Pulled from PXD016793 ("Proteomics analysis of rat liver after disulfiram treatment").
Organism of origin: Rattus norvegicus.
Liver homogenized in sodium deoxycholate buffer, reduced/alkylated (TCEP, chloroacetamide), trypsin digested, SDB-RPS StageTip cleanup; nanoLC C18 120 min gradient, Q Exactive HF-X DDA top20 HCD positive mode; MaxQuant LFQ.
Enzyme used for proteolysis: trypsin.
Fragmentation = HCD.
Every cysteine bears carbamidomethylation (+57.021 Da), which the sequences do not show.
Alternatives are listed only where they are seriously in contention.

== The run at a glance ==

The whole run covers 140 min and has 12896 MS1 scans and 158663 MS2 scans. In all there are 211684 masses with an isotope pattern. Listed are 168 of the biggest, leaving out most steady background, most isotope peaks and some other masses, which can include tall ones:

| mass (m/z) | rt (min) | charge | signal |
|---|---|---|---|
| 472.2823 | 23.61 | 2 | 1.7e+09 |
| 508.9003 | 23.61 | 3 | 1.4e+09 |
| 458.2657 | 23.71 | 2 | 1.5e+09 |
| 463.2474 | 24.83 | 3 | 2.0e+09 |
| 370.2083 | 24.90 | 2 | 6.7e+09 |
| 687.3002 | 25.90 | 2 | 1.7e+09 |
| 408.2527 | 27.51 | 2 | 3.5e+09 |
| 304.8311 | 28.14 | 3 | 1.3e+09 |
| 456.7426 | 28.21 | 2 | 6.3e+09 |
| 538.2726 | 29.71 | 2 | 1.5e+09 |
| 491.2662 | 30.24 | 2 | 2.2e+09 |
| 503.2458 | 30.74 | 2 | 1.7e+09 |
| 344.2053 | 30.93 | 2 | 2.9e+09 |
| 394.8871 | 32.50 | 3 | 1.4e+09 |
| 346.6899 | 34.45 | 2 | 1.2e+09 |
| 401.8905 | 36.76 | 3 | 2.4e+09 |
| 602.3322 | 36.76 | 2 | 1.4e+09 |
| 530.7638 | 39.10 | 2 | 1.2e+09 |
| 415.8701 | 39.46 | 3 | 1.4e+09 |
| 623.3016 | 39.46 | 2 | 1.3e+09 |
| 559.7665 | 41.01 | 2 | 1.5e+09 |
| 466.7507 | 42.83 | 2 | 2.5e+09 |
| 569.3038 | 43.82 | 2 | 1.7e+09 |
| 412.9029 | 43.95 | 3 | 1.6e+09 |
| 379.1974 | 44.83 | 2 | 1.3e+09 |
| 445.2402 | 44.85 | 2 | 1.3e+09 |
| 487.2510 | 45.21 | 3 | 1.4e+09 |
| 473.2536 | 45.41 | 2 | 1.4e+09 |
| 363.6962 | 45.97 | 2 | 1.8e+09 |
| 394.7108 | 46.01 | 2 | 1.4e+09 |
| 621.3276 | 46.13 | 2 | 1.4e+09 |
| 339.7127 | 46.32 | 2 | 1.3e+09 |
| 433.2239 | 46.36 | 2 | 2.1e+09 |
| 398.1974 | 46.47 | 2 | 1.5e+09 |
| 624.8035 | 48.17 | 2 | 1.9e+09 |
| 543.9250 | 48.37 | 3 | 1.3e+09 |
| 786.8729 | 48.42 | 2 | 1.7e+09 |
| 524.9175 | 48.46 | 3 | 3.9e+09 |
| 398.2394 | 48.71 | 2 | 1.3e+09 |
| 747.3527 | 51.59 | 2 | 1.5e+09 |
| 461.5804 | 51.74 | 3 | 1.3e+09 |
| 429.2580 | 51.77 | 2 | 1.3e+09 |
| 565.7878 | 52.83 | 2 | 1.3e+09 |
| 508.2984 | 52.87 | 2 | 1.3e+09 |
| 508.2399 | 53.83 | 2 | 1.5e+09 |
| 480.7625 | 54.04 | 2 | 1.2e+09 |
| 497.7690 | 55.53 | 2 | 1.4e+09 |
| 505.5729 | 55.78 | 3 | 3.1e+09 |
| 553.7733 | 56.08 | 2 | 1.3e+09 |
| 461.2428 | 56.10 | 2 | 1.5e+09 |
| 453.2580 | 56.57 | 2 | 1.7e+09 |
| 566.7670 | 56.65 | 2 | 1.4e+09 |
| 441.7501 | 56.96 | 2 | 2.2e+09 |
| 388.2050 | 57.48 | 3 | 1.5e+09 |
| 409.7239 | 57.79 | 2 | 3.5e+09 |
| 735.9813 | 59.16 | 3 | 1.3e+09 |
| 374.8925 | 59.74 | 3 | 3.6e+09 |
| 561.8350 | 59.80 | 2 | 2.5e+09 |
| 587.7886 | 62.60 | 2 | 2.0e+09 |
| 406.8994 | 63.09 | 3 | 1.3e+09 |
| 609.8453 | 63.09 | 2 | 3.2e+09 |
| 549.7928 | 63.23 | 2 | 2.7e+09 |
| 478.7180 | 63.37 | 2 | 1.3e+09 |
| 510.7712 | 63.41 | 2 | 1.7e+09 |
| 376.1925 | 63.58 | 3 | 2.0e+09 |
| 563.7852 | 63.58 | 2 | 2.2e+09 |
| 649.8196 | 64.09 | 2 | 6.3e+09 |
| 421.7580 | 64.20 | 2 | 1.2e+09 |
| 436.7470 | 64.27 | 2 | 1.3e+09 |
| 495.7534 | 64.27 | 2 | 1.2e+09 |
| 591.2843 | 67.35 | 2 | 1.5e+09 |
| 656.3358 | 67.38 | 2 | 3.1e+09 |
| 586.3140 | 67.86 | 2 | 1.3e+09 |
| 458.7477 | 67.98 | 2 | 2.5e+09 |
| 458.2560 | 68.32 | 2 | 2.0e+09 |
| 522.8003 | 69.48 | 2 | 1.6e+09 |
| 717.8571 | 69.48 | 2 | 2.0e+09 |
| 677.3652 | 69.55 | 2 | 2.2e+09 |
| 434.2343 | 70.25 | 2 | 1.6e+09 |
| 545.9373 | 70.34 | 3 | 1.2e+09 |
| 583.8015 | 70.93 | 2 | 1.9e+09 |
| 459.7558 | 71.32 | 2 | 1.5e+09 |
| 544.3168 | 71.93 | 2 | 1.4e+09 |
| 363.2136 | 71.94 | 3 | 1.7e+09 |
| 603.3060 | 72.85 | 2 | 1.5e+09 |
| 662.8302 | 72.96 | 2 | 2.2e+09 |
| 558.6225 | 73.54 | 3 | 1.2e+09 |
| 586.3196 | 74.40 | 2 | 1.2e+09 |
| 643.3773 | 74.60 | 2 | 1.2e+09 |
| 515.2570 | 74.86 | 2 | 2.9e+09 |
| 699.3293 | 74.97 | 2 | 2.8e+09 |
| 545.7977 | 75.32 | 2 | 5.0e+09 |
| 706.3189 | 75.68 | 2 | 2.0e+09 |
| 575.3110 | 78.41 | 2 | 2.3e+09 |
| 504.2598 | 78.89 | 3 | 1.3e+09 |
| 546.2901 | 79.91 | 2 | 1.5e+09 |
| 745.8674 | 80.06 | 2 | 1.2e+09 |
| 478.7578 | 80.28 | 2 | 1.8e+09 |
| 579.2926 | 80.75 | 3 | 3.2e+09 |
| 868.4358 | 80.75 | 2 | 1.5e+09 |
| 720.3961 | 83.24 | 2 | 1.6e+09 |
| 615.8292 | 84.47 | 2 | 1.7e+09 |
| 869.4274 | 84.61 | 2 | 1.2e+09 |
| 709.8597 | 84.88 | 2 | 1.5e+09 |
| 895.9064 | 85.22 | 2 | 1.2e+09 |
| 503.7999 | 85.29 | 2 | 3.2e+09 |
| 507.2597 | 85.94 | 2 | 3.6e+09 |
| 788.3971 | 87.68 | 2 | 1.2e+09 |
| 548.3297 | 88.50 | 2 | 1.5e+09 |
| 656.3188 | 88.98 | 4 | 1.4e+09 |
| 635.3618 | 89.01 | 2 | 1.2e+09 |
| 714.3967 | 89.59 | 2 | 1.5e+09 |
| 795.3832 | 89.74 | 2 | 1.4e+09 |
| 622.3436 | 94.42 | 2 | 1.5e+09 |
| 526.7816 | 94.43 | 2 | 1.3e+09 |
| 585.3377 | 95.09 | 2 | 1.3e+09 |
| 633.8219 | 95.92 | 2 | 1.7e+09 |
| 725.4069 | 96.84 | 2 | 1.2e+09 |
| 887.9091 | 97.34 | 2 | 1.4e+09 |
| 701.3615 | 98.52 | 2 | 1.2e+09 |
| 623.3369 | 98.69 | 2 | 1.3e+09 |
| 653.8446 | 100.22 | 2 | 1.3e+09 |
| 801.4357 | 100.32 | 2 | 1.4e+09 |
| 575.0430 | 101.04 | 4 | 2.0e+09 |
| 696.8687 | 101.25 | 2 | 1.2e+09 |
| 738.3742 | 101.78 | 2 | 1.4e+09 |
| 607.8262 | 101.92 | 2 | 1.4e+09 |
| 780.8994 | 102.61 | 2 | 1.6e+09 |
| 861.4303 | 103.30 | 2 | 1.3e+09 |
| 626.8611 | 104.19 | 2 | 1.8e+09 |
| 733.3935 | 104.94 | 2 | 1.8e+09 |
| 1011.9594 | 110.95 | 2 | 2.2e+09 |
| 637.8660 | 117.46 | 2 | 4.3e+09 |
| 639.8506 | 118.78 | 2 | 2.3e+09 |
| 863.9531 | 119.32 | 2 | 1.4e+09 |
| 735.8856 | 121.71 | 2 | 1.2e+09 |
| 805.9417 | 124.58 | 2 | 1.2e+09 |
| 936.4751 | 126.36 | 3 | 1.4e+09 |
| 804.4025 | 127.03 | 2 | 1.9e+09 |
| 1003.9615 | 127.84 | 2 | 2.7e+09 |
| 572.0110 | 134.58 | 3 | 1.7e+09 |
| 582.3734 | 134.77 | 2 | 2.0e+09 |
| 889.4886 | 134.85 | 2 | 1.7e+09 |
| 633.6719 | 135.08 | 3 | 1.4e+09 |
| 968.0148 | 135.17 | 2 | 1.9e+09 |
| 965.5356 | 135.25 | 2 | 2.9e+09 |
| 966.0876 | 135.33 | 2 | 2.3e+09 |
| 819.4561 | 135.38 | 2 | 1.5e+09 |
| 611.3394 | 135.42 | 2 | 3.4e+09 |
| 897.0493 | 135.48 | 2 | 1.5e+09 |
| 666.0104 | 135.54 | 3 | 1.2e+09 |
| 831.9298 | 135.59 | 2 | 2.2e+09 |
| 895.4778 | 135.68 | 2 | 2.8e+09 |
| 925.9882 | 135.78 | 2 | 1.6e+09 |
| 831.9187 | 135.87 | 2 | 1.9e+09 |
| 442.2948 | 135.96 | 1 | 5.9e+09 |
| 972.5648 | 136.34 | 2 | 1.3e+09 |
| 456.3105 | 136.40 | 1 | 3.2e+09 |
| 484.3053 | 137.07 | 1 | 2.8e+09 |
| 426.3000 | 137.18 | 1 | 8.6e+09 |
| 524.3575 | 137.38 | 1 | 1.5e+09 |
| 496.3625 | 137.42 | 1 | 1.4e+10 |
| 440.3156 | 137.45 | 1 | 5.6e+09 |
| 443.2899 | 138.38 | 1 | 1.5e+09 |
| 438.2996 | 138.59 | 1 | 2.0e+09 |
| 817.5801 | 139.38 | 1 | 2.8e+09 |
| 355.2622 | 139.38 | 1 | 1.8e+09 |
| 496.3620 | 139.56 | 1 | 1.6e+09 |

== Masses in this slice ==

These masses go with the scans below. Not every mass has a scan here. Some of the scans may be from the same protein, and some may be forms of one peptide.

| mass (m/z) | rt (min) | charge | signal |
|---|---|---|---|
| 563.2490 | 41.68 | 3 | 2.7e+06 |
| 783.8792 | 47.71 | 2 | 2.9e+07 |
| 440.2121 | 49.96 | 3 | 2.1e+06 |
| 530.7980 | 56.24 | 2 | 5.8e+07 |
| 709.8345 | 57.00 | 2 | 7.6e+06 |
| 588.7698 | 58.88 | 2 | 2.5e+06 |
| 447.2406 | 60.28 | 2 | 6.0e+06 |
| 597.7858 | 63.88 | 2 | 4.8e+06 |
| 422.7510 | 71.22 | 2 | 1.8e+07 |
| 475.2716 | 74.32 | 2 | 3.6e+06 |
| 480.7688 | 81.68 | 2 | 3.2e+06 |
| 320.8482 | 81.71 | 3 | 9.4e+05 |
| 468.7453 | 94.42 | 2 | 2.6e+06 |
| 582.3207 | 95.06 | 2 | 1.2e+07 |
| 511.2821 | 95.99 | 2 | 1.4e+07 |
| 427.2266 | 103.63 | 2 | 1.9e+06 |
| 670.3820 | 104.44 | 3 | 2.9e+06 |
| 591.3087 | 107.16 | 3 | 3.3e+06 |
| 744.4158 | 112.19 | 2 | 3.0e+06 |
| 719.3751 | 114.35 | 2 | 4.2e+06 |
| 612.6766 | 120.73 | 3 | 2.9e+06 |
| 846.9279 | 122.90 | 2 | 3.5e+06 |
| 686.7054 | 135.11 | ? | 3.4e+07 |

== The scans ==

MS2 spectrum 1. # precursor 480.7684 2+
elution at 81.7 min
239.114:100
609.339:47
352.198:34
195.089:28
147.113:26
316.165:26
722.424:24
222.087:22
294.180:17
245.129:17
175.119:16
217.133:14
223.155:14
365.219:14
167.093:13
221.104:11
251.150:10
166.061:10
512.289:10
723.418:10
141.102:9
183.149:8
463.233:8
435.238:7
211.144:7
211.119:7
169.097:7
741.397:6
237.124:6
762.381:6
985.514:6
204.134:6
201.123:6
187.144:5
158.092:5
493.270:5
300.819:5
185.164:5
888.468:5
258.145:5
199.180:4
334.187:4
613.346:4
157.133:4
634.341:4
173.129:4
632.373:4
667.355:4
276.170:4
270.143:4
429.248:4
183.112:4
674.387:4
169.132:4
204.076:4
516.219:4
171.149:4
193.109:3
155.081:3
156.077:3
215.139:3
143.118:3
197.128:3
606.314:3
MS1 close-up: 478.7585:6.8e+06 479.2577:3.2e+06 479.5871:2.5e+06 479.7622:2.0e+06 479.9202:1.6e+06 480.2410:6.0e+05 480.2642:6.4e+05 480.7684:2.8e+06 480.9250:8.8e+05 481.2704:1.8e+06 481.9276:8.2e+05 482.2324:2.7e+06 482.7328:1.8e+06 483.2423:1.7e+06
Best match: THIPFAFK
ID confidence: 0.99
Protein: Apolipoprotein B-100 (Apob, Q7TMA5)
Annotation: 147.11: y1+, 294.18: y2+, 365.22: y3+, 512.29: y4+, 609.34: y5+, 722.42: y6+, 239.11: b2+, 352.20: b3+, 667.36: b6+, 276.17: y2-H2O+, 221.10: b2-H2O+, 211.12: a2+, 183.15: internal IP-CO, 211.14: internal IP, 217.13: internal PF-CO, 223.16: internal HI-CO, 245.13: internal PF, 251.15: internal HI, 316.17: internal PFA, 429.25: internal IPFA, 463.23: internal PFAF

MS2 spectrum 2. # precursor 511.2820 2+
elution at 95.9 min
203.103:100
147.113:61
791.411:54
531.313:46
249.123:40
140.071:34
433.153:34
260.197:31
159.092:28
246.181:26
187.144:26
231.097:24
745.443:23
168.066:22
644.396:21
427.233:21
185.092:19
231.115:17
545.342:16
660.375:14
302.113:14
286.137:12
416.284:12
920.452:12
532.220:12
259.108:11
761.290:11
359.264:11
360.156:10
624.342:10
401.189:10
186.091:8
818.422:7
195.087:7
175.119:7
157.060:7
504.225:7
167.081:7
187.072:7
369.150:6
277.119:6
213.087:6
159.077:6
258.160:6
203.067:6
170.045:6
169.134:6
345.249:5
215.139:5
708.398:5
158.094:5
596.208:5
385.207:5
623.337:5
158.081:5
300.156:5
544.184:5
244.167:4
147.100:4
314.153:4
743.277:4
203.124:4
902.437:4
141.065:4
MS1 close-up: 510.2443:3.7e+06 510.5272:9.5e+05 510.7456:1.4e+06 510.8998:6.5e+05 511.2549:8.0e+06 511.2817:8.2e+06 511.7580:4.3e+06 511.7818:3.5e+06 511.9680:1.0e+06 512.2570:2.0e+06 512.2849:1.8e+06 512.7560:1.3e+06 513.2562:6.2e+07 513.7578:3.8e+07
Best match: EFTIDAVVK
ID confidence: 0.99
Protein: Apolipoprotein B-100 (Apob, Q7TMA5)
Annotation: 147.11: y1+, 246.18: y2+, 345.25: y3+, 416.28: y4+, 531.31: y5+, 644.40: y6+, 745.44: y7+, 277.12: b2+, 259.11: b2-H2O+, 360.16: b3-H2O+, 249.12: a2+, 286.14: internal DAV, 300.16: internal IDA, 385.21: internal DAVV
Probably co-isolated: TEMDWVLK/2 at m/z 511.25, with 231.10: b2+, 260.20: y2+, 359.26: y3+, 545.34: y4+, 660.38: y5+, 791.41: y6+, 920.45: y7+

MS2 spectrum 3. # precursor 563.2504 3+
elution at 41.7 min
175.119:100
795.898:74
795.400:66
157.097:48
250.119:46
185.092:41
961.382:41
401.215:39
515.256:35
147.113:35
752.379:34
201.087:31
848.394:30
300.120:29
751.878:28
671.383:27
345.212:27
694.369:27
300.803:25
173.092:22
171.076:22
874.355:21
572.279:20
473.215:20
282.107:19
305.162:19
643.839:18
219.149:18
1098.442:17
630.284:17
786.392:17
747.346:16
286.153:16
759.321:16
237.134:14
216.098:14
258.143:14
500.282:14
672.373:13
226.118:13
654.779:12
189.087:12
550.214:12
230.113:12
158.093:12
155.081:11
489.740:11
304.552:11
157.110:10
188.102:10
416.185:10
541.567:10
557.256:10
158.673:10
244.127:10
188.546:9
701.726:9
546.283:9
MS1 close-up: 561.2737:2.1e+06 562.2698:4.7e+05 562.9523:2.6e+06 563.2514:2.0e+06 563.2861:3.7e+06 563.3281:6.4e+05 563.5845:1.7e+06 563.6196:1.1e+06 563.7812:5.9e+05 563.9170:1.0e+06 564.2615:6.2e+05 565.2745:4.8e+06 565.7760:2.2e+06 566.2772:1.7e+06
Best match: QSFQVHSDEDNPER
ID confidence: 0.99
Protein: LYR motif-containing protein 9 (Lyrm9, B2RZD7)
Annotation: 175.12: y1+, 401.22: y3+, 515.26: y4+, 630.28: y5+, 759.32: y6+, 874.36: y7+, 961.38: y8+, 1098.44: y9+, 216.10: b2+, 157.11: y1-H2O+, 158.09: y1-NH3+, 286.15: y2-H2O+, 654.78: y11-NH3++, 473.22: b4-H2O+, 572.28: b5-H2O+, 188.10: a2+

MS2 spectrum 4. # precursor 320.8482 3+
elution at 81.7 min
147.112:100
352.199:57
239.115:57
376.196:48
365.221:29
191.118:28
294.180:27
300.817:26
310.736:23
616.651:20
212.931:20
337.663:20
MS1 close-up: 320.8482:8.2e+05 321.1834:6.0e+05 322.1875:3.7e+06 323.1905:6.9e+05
Same neutral mass as scan 1, in a different charge state and at about the same time. Recurring here: that scan's b2+, b3+, y1+, y2+ and y3+.
Best match: THIPFAFK
ID confidence: 0.99
Protein: Apolipoprotein B-100 (Apob, Q7TMA5)
Annotation: 147.11: y1+, 294.18: y2+, 365.22: y3+, 239.12: b2+, 352.20: b3+

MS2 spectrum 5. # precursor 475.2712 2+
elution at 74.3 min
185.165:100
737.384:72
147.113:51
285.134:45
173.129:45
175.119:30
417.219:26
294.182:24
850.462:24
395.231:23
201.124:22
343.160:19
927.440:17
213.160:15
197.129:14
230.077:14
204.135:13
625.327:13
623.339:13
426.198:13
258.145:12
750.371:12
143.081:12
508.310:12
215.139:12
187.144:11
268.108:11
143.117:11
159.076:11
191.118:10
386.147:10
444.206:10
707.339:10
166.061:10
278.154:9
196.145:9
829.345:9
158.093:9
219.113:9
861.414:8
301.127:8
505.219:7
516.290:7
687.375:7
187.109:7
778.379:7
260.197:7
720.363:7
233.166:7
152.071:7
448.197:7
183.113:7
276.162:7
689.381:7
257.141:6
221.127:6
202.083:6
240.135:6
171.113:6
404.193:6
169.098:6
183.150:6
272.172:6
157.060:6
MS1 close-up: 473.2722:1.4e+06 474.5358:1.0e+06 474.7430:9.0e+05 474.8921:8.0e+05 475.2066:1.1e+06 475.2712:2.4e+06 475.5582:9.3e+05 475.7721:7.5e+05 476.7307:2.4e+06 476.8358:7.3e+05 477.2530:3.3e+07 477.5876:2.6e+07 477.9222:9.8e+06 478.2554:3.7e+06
Best match: VINDITFK
ID confidence: 0.99
Protein: Apolipoprotein B-100 (Apob, Q7TMA5)
Annotation: 147.11: y1+, 294.18: y2+, 395.23: y3+, 508.31: y4+, 623.34: y5+, 737.38: y6+, 850.46: y7+, 213.16: b2+, 720.36: y6-NH3+, 417.22: y7-NH3++, 185.17: a2+, 343.16: internal IND, 444.21: internal NDIT

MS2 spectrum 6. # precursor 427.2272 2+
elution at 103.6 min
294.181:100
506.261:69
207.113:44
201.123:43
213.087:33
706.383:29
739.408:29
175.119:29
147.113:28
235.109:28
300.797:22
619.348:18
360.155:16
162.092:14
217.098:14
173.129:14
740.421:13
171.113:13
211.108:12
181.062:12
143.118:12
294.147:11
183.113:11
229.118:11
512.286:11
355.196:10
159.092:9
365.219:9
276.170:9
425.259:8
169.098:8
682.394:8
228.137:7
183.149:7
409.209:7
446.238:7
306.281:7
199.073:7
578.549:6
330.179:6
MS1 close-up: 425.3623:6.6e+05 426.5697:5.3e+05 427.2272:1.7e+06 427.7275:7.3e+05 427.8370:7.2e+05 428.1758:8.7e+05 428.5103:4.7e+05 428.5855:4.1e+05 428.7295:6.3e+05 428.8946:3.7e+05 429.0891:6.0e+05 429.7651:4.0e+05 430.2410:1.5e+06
Best match: FSLPDFK
ID confidence: 0.99
Protein: Apolipoprotein B-100 (Apob, Q7TMA5)
Annotation: 147.11: y1+, 294.18: y2+, 409.21: y3+, 506.26: y4+, 619.35: y5+, 706.38: y6+, 235.11: b2+, 276.17: y2-H2O+, 217.10: b2-H2O+, 330.18: b3-H2O+, 207.11: a2+, 173.13: internal SL-CO, 183.11: internal SL-H2O, 201.12: internal SL, 213.09: internal PD, 360.16: internal PDF

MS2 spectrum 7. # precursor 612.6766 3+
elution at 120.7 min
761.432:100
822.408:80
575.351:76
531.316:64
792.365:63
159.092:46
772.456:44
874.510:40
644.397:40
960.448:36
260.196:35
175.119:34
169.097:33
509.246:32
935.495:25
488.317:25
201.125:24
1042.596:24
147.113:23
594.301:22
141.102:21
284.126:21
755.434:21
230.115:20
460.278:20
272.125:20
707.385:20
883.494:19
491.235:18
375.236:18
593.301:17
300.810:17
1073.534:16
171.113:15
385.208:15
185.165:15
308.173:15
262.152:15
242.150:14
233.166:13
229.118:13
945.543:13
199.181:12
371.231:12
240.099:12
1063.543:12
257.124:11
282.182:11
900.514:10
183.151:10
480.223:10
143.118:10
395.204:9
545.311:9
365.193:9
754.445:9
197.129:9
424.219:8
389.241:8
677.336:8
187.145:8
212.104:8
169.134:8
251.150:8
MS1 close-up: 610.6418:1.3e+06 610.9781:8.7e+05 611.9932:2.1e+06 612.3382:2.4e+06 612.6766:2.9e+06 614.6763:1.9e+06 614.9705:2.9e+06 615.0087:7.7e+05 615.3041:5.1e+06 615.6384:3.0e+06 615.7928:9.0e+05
Best match: TQIHNIDIQQLAAELK at M+1
ID confidence: 0.99
Protein: Apolipoprotein B-100 (Apob, Q7TMA5)
Annotation: 147.11: y1+, 260.20: y2+, 389.24: y3+, 460.28: y4+, 531.32: y5+, 644.40: y6+, 772.46: y7+, 900.51: y8+, 230.12: b2+, 594.30: b5+, 707.39: b6+, 822.41: b7+, 935.50: b8+, 1063.54: b9+, 371.23: y3-H2O+, 754.45: y7-H2O+, 755.43: y7-NH3+, 883.49: y8-NH3+, 212.10: b2-H2O+, 272.13: internal AAE, 365.19: internal IHN, 385.21: internal LAAE, 480.22: internal HNID

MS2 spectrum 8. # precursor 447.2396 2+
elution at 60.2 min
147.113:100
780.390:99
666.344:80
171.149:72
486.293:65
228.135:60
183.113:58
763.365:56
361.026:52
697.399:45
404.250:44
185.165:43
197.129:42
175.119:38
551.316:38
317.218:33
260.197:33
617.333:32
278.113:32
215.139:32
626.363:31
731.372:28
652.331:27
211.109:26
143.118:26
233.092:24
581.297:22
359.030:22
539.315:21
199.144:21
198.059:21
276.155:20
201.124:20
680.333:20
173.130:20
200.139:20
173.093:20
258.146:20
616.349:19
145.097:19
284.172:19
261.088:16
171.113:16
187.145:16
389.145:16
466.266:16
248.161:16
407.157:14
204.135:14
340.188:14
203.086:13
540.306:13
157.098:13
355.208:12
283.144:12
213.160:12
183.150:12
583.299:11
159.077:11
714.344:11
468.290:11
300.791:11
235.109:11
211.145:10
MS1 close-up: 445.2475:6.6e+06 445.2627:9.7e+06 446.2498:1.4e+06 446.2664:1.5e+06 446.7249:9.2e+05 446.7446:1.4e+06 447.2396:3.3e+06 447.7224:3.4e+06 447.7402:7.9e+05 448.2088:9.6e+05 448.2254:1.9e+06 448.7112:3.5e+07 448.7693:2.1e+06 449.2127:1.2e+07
Best match: LNDFSGIK
ID confidence: 0.99
Protein: Apolipoprotein B-100 (Apob, Q7TMA5)
Annotation: 147.11: y1+, 260.20: y2+, 317.22: y3+, 404.25: y4+, 551.32: y5+, 666.34: y6+, 780.39: y7+, 228.14: b2+, 763.37: y7-NH3+, 211.11: b2-NH3+, 200.14: a2+, 258.15: internal SGI, 407.16: internal DFSG

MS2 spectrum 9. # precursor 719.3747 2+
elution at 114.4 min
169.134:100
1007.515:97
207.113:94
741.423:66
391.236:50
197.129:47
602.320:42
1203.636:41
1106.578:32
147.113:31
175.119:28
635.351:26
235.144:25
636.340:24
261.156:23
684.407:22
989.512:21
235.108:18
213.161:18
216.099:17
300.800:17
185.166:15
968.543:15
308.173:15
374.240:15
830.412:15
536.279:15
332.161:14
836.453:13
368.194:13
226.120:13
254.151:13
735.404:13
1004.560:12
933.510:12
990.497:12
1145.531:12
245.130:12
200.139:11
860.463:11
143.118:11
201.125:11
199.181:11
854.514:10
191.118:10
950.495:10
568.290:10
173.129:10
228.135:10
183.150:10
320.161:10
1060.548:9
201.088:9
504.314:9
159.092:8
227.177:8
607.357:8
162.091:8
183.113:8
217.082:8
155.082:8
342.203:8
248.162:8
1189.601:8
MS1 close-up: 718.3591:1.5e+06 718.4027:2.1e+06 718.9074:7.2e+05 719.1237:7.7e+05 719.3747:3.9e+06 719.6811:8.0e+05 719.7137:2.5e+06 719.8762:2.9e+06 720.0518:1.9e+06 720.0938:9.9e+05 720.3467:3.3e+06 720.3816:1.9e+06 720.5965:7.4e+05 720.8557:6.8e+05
Best match: SFPVGNTVFDLNK
ID confidence: 0.99
Protein: Apolipoprotein B-100 (Apob, Q7TMA5)
Annotation: 147.11: y1+, 261.16: y2+, 374.24: y3+, 636.34: y5+, 735.40: y6+, 836.45: y7+, 950.50: y8+, 1007.52: y9+, 1106.58: y10+, 1203.64: y11+, 602.32: y11++, 235.11: b2+, 332.16: b3+, 989.51: y9-H2O+, 990.50: y9-NH3+, 207.11: a2+, 254.15: internal PVG, 368.19: internal PVGN

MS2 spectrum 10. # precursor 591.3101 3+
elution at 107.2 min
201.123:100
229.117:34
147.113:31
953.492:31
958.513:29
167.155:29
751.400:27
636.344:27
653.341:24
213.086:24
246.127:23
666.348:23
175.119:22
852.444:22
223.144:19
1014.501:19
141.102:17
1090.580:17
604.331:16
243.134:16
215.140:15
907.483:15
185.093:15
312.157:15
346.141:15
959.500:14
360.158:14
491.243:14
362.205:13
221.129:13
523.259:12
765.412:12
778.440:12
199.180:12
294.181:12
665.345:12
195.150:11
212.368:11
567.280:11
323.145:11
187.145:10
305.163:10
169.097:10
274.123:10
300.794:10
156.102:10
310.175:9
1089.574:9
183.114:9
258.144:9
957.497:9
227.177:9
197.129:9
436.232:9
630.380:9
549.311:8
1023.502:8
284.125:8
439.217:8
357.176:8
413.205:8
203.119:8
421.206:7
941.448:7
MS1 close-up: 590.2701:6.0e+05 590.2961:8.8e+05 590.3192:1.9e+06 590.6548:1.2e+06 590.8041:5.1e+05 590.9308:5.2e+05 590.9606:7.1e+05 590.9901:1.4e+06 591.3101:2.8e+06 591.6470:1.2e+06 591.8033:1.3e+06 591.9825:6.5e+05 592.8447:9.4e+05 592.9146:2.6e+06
Best match: GHQTVLIEEVVQEYK
ID confidence: 0.99
Protein: Similar to 9230105E10Rik protein (Trim5, F7FKX1)
Annotation: 147.11: y1+, 310.18: y2+, 439.22: y3+, 567.28: y4+, 666.35: y5+, 765.41: y6+, 1023.50: y8+, 323.15: b3+, 523.26: b5+, 636.34: b6+, 421.21: y3-H2O+

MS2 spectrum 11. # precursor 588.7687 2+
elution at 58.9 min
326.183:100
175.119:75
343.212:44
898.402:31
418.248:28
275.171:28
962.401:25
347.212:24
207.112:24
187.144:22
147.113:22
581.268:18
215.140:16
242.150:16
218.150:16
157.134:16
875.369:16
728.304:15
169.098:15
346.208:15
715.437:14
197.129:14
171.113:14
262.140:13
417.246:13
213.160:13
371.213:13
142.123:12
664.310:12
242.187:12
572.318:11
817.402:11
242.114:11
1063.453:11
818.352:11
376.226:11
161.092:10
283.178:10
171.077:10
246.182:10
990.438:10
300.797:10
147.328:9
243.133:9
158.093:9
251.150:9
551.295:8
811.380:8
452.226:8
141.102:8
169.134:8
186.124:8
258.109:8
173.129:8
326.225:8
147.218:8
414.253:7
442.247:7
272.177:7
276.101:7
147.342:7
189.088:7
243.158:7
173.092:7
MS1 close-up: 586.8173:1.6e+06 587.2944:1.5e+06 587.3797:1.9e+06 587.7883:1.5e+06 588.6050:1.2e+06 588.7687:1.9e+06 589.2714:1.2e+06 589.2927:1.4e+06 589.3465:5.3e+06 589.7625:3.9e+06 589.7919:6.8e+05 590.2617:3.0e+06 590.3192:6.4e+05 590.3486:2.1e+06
Best match: LTSFM[+15.9949]ENYR
ID confidence: 0.90
Protein: Apolipoprotein B-100 (Apob, Q7TMA5)
Annotation: 175.12: y1+, 452.23: y3+, 581.27: y4+, 728.30: y5+, 875.37: y6+, 962.40: y7+, 1063.45: y8+, 215.14: b2+, 158.09: y1-NH3+, 664.31: y5-CH4SO+, 898.40: y7-CH4SO+, 197.13: b2-H2O+, 187.14: a2+

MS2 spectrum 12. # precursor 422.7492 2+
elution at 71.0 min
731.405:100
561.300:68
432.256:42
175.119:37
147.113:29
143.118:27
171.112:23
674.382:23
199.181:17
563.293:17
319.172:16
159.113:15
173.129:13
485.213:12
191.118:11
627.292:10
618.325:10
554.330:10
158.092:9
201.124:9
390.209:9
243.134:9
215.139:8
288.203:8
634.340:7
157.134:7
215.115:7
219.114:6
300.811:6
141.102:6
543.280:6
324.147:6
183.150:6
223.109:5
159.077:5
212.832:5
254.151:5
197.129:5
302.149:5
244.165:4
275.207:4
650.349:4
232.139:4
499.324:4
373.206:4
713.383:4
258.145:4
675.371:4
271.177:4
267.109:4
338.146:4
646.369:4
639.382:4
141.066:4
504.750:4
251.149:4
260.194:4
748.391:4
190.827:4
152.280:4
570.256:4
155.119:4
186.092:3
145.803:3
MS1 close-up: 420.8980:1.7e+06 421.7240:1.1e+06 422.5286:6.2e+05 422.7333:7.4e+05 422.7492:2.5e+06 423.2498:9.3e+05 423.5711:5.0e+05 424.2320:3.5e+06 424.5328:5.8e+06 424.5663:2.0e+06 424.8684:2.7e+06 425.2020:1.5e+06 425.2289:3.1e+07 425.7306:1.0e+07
Best match: IGIELSGR
ID confidence: 0.99
Protein: Apolipoprotein B-100 (Apob, Q7TMA5)
Annotation: 175.12: y1+, 232.14: y2+, 319.17: y3+, 432.26: y4+, 561.30: y5+, 674.38: y6+, 731.41: y7+, 171.11: b2+, 158.09: y1-NH3+, 215.12: y2-NH3+, 302.15: y3-NH3+, 143.12: a2+, 173.13: internal LS-CO, 201.12: internal LS, 215.14: internal IE-CO, 243.13: internal IE, 258.15: internal LSG

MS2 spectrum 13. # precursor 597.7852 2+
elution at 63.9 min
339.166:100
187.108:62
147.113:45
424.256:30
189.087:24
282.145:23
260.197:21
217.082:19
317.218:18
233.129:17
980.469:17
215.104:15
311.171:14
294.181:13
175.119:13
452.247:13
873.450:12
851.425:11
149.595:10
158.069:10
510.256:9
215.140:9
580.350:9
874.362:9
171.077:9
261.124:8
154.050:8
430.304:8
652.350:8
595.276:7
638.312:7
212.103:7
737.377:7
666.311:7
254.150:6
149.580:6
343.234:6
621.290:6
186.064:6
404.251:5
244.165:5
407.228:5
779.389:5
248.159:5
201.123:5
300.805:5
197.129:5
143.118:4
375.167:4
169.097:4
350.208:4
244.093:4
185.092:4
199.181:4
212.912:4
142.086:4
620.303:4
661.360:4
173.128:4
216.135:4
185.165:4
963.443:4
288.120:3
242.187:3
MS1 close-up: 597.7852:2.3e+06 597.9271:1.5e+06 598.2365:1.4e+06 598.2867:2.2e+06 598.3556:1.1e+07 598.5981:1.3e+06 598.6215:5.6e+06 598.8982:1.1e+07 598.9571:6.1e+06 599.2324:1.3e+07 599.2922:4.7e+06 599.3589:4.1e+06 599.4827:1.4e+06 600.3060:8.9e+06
Best match: DVENVQSEFK
ID confidence: 0.99
Protein: Similar to 9230105E10Rik protein (Trim5, F7FKX1)
Annotation: 147.11: y1+, 294.18: y2+, 510.26: y4+, 638.31: y5+, 737.38: y6+, 851.43: y7+, 980.47: y8+, 215.10: b2+, 620.30: y5-H2O+, 621.29: y5-NH3+, 963.44: y8-NH3+, 187.11: a2+

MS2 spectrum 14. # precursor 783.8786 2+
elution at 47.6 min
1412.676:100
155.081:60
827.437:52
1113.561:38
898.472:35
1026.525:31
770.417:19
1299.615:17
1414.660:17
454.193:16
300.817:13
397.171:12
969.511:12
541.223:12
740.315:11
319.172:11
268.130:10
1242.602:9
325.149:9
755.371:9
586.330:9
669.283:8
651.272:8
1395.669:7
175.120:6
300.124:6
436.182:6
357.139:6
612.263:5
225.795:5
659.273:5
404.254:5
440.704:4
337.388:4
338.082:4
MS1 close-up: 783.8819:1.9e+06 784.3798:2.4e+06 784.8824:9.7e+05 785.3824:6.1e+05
Best match: GPP[+15.9949]GESGAAGPSGPIGSR
ID confidence: 0.90
Protein: a variant or close relative of Collagen alpha-2(I) chain (Col1a2, P02466)
Annotation: 175.12: y1+, 319.17: y3+, 586.33: y6+, 770.42: y8+, 827.44: y9+, 898.47: y10+, 969.51: y11+, 1026.53: y12+, 1113.56: y13+, 1242.60: y14+, 1299.62: y15+, 1412.68: y16+, 755.37: y17++, 155.08: b2+, 268.13: b3+, 325.15: b4+, 454.19: b5+, 541.22: b6+, 669.28: b8+, 740.32: b9+, 1395.67: y16-NH3+, 436.18: b5-H2O+, 651.27: b8-H2O+, 397.17: internal PP[+15.9949]GE

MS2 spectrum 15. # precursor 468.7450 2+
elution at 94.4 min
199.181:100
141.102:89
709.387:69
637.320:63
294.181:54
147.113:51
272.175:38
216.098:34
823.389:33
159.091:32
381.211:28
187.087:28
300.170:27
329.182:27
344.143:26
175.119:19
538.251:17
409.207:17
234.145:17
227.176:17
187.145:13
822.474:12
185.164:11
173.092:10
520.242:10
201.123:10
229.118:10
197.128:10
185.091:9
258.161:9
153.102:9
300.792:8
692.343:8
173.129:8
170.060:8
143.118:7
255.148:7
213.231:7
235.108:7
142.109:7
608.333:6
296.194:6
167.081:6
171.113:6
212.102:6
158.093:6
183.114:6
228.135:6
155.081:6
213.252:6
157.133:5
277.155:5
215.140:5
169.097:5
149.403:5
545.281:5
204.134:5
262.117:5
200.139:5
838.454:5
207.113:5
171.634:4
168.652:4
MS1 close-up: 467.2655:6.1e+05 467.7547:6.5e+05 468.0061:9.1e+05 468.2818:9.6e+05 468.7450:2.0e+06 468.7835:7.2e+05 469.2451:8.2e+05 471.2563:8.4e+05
Best match: LWVEDFK
ID confidence: 0.99
Protein: Apolipoprotein B-100 (Apob, Q7TMA5)
Annotation: 147.11: y1+, 294.18: y2+, 409.21: y3+, 538.25: y4+, 637.32: y5+, 823.39: y6+, 300.17: b2+, 277.16: y2-NH3+, 520.24: y4-H2O+, 272.18: a2+, 344.14: internal VED, 159.09: Imm-W

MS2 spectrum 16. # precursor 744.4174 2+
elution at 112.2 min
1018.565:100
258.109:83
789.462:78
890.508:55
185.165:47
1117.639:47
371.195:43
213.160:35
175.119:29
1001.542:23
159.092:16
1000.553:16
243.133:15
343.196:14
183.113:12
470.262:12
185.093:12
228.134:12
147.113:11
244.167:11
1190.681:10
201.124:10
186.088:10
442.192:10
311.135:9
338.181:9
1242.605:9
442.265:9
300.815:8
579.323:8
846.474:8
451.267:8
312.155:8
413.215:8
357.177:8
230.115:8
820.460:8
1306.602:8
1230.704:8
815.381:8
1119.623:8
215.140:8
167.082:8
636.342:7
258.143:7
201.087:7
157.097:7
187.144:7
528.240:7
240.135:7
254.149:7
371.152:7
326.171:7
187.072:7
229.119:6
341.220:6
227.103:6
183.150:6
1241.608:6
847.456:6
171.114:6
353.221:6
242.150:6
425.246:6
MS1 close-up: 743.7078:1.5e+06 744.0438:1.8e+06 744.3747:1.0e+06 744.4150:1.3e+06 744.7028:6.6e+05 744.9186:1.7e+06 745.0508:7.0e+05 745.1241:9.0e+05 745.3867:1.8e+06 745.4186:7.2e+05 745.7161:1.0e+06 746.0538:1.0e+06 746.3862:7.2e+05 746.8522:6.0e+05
Best match: GAELVQTPLQLYR
ID confidence: 0.99
Protein: LYR motif-containing protein 9 (Lyrm9, B2RZD7)
Annotation: 175.12: y1+, 338.18: y2+, 451.27: y3+, 579.32: y4+, 789.46: y6+, 890.51: y7+, 1018.57: y8+, 1117.64: y9+, 1230.70: y10+, 258.11: b3+, 371.20: b4+, 470.26: b5+, 1000.55: y8-H2O+, 1001.54: y8-NH3+, 230.12: a3+, 343.20: a4+, 442.27: a5+, 185.17: internal LV-CO, 201.09: internal AE, 213.16: internal LV, 215.14: internal EL-CO, 228.13: internal VQ, 242.15: internal LQ, 243.13: internal EL, 341.22: internal LVQ

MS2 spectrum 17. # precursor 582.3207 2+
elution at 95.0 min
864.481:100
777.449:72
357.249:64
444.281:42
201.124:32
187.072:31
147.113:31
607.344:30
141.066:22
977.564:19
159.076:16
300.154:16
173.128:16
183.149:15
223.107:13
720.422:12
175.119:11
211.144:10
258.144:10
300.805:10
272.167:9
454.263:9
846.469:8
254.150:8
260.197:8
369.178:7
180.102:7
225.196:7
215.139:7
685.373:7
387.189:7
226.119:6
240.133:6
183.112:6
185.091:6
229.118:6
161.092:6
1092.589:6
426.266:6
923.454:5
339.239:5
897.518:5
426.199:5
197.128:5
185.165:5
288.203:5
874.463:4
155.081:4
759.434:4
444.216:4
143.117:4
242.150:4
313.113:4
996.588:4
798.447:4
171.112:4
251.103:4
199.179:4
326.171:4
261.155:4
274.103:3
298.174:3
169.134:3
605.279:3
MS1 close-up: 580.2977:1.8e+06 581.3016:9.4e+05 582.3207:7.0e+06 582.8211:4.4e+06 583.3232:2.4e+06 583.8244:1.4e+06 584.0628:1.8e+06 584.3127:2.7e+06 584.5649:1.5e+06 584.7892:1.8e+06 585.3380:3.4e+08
Best match: ADLSGLYSPIK
ID confidence: 0.99
Protein: Apolipoprotein B-100 (Apob, Q7TMA5)
Annotation: 147.11: y1+, 260.20: y2+, 357.25: y3+, 444.28: y4+, 607.34: y5+, 720.42: y6+, 777.45: y7+, 864.48: y8+, 977.56: y9+, 1092.59: y10+, 187.07: b2+, 300.15: b3+, 387.19: b4+, 339.24: y3-H2O+, 426.27: y4-H2O+, 759.43: y7-H2O+, 846.47: y8-H2O+, 369.18: b4-H2O+, 426.20: b5-H2O+, 159.08: a2+, 143.12: internal GL-CO, 171.11: internal GL, 173.13: internal LS-CO, 183.11: internal LS-H2O, 183.15: internal PI-CO, 185.09: internal SP, 201.12: internal LS, 211.14: internal PI, 223.11: internal YS-CO, 229.12: internal DL, 240.13: internal LSG-H2O, 251.10: internal YS, 258.14: internal LSG, 298.17: internal SPI

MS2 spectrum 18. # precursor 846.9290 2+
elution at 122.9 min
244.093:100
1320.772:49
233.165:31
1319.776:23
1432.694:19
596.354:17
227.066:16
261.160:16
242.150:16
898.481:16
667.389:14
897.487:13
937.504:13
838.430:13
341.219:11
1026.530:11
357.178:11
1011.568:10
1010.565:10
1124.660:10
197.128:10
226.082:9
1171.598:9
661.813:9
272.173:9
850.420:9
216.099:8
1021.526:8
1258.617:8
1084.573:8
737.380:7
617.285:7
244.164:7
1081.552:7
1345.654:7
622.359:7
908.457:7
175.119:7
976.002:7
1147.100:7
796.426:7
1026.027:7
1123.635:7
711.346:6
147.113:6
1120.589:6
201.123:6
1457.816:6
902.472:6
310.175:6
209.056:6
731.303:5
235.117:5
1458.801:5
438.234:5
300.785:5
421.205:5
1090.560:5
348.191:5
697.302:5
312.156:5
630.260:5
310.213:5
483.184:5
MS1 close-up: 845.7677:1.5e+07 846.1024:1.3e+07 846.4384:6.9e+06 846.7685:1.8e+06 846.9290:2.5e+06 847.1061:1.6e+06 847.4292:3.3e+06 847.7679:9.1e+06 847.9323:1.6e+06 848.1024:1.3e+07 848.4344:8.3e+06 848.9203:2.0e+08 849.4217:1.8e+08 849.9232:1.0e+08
Best match: FLSSSSFVTDALQYK
ID confidence: 0.99
Protein: Apolipoprotein B-100 (Apob, Q7TMA5)
Annotation: 147.11: y1+, 310.18: y2+, 438.23: y3+, 622.36: y5+, 737.38: y6+, 838.43: y7+, 937.50: y8+, 1084.57: y9+, 1171.60: y10+, 1258.62: y11+, 1345.65: y12+, 1432.69: y13+, 261.16: b2+, 348.19: b3+, 421.21: y3-NH3+, 233.17: a2+

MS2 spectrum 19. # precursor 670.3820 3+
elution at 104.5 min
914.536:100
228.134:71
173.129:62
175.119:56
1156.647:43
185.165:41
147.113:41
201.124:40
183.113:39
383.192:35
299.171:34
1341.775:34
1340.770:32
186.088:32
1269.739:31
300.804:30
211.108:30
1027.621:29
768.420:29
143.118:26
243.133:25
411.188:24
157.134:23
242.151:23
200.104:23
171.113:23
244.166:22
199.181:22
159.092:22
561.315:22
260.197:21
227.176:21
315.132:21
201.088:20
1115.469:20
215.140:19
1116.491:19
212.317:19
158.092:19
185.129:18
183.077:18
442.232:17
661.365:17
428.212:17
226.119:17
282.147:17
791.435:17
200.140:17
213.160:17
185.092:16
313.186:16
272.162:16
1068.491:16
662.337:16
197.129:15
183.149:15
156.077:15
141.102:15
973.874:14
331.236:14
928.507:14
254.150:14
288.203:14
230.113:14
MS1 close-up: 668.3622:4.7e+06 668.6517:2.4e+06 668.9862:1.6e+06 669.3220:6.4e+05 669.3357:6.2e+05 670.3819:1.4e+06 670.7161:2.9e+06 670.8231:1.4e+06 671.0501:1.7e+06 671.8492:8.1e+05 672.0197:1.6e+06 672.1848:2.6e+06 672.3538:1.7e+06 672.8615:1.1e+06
Best match: INAEIQALELPQKTEALK
ID confidence: 0.99
Protein: Apolipoprotein B-100 (Apob, Q7TMA5)
Annotation: 147.11: y1+, 260.20: y2+, 331.24: y3+, 561.32: y5+, 914.54: y8+, 1027.62: y9+, 1156.65: y10+, 1269.74: y11+, 1340.77: y12+, 228.13: b2+, 299.17: b3+, 428.21: b4+, 272.16: y5-H2O++, 211.11: b2-NH3+, 282.15: b3-NH3+, 411.19: b4-NH3+, 200.14: a2+, 313.19: internal IQA, 315.13: internal NAE, 442.23: internal AEIQ, 1341.78: y12+ isotope

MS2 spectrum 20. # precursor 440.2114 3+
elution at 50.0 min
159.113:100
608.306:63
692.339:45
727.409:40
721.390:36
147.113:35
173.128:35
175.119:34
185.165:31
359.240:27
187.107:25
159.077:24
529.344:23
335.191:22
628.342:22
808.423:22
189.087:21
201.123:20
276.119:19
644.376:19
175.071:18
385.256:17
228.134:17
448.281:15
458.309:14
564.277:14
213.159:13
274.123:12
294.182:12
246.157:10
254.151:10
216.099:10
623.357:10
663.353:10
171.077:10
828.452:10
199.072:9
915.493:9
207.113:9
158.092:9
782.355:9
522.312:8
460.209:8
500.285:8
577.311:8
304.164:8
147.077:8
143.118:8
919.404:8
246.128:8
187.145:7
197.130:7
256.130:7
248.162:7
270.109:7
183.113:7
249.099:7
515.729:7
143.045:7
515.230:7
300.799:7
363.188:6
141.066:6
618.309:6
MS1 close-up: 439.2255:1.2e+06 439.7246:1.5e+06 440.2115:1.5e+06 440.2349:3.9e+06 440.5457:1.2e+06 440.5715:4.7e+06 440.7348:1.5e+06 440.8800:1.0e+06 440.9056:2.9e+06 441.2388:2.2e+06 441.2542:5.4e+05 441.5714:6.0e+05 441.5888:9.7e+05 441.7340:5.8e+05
Best match: GTLQHCDFNVK
ID confidence: 0.90
Protein: Apolipoprotein B-100 (Apob, Q7TMA5)
Annotation: 147.11: y1+, 254.15: y4++, 782.36: y6+, 919.40: y7+, 460.21: y7++, 159.08: b2+, 515.23: y8-H2O++, 515.73: y8-NH3++, 141.07: b2-H2O+

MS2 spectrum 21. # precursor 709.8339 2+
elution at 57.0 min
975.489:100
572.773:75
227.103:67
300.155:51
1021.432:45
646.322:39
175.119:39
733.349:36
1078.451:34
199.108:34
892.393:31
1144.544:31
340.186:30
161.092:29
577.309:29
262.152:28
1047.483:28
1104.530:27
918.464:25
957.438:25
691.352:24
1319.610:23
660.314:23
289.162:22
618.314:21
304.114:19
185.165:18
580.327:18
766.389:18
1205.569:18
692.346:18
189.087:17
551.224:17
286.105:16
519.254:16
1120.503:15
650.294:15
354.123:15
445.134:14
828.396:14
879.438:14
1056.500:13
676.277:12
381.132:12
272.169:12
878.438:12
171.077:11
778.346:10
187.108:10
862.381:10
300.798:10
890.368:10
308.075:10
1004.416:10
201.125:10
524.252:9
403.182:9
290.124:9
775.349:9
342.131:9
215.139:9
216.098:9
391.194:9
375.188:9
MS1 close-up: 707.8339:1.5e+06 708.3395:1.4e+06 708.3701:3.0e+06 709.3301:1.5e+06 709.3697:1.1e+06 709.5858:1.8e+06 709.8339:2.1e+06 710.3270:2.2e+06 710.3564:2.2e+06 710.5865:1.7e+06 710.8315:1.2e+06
Best match: no reliable match
A peptide near this m/z would explain some peaks: TSDVKDSETDPELVNTGEGKDVQESR/4 at m/z 709.58, with 175.12: y1+, 189.09: b2+, 262.15: y2+, 304.11: b3+, 391.19: y3+, 403.18: b4+, 519.25: y4+, 733.35: y6+, 862.38: b8+, 918.46: y8+, 1078.45: b10+, 1104.53: y10+, 1205.57: y11+, 1319.61: y12+

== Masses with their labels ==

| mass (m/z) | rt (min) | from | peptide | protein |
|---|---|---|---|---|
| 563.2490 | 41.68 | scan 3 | QSFQVHSDEDNPER | Lyrm9 |
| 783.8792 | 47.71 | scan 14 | GPP[+15.9949]GESGAAGPSGPIGSR | a variant or close relative of Col1a2 |
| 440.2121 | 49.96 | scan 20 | GTLQHCDFNVK | Apob |
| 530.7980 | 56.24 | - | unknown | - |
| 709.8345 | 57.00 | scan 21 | unknown | - |
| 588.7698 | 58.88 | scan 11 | LTSFM[+15.9949]ENYR | Apob |
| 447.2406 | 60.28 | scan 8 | LNDFSGIK | Apob |
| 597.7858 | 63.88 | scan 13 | DVENVQSEFK | Trim5 |
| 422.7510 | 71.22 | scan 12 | IGIELSGR | Apob |
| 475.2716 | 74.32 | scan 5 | VINDITFK | Apob |
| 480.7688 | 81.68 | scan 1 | THIPFAFK | Apob |
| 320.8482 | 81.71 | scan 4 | THIPFAFK | Apob |
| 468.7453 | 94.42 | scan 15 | LWVEDFK | Apob |
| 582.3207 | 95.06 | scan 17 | ADLSGLYSPIK | Apob |
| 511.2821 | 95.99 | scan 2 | EFTIDAVVK | Apob |
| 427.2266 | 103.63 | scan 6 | FSLPDFK | Apob |
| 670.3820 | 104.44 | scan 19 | INAEIQALELPQKTEALK | Apob |
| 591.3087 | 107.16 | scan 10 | GHQTVLIEEVVQEYK | Trim5 |
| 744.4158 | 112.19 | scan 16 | GAELVQTPLQLYR | Lyrm9 |
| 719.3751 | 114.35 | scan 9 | SFPVGNTVFDLNK | Apob |
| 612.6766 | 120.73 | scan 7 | TQIHNIDIQQLAAELK at M+1 | Apob |
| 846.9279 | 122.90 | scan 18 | FLSSSSFVTDALQYK | Apob |
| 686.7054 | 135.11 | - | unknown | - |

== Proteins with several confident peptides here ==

- Scans 1, 2, 4, 5, 6, 7, 8, 9, 11, 12, 15, 17, 18, 19 and 20: 14 peptides of Apolipoprotein B-100 (Apob, Q7TMA5). These scans cover residues 1974-1992, 2018-2026, 2109-2117, 2238-2253, 2417-2441, 3278-3284, 3329-3343, 3695-3702, 3763-3775, 3880-3890, 4163-4170 and 4247-4254 of its 4743 residues.
- Scans 3 and 16: 2 peptides of LYR motif-containing protein 9 (Lyrm9, B2RZD7). These scans cover residues 6-18 and 42-55 of its 78 residues.
- Scans 10 and 13: 2 peptides of Similar to 9230105E10Rik protein (Trim5, F7FKX1). These scans cover residues 126-140 and 178-187 of its 511 residues.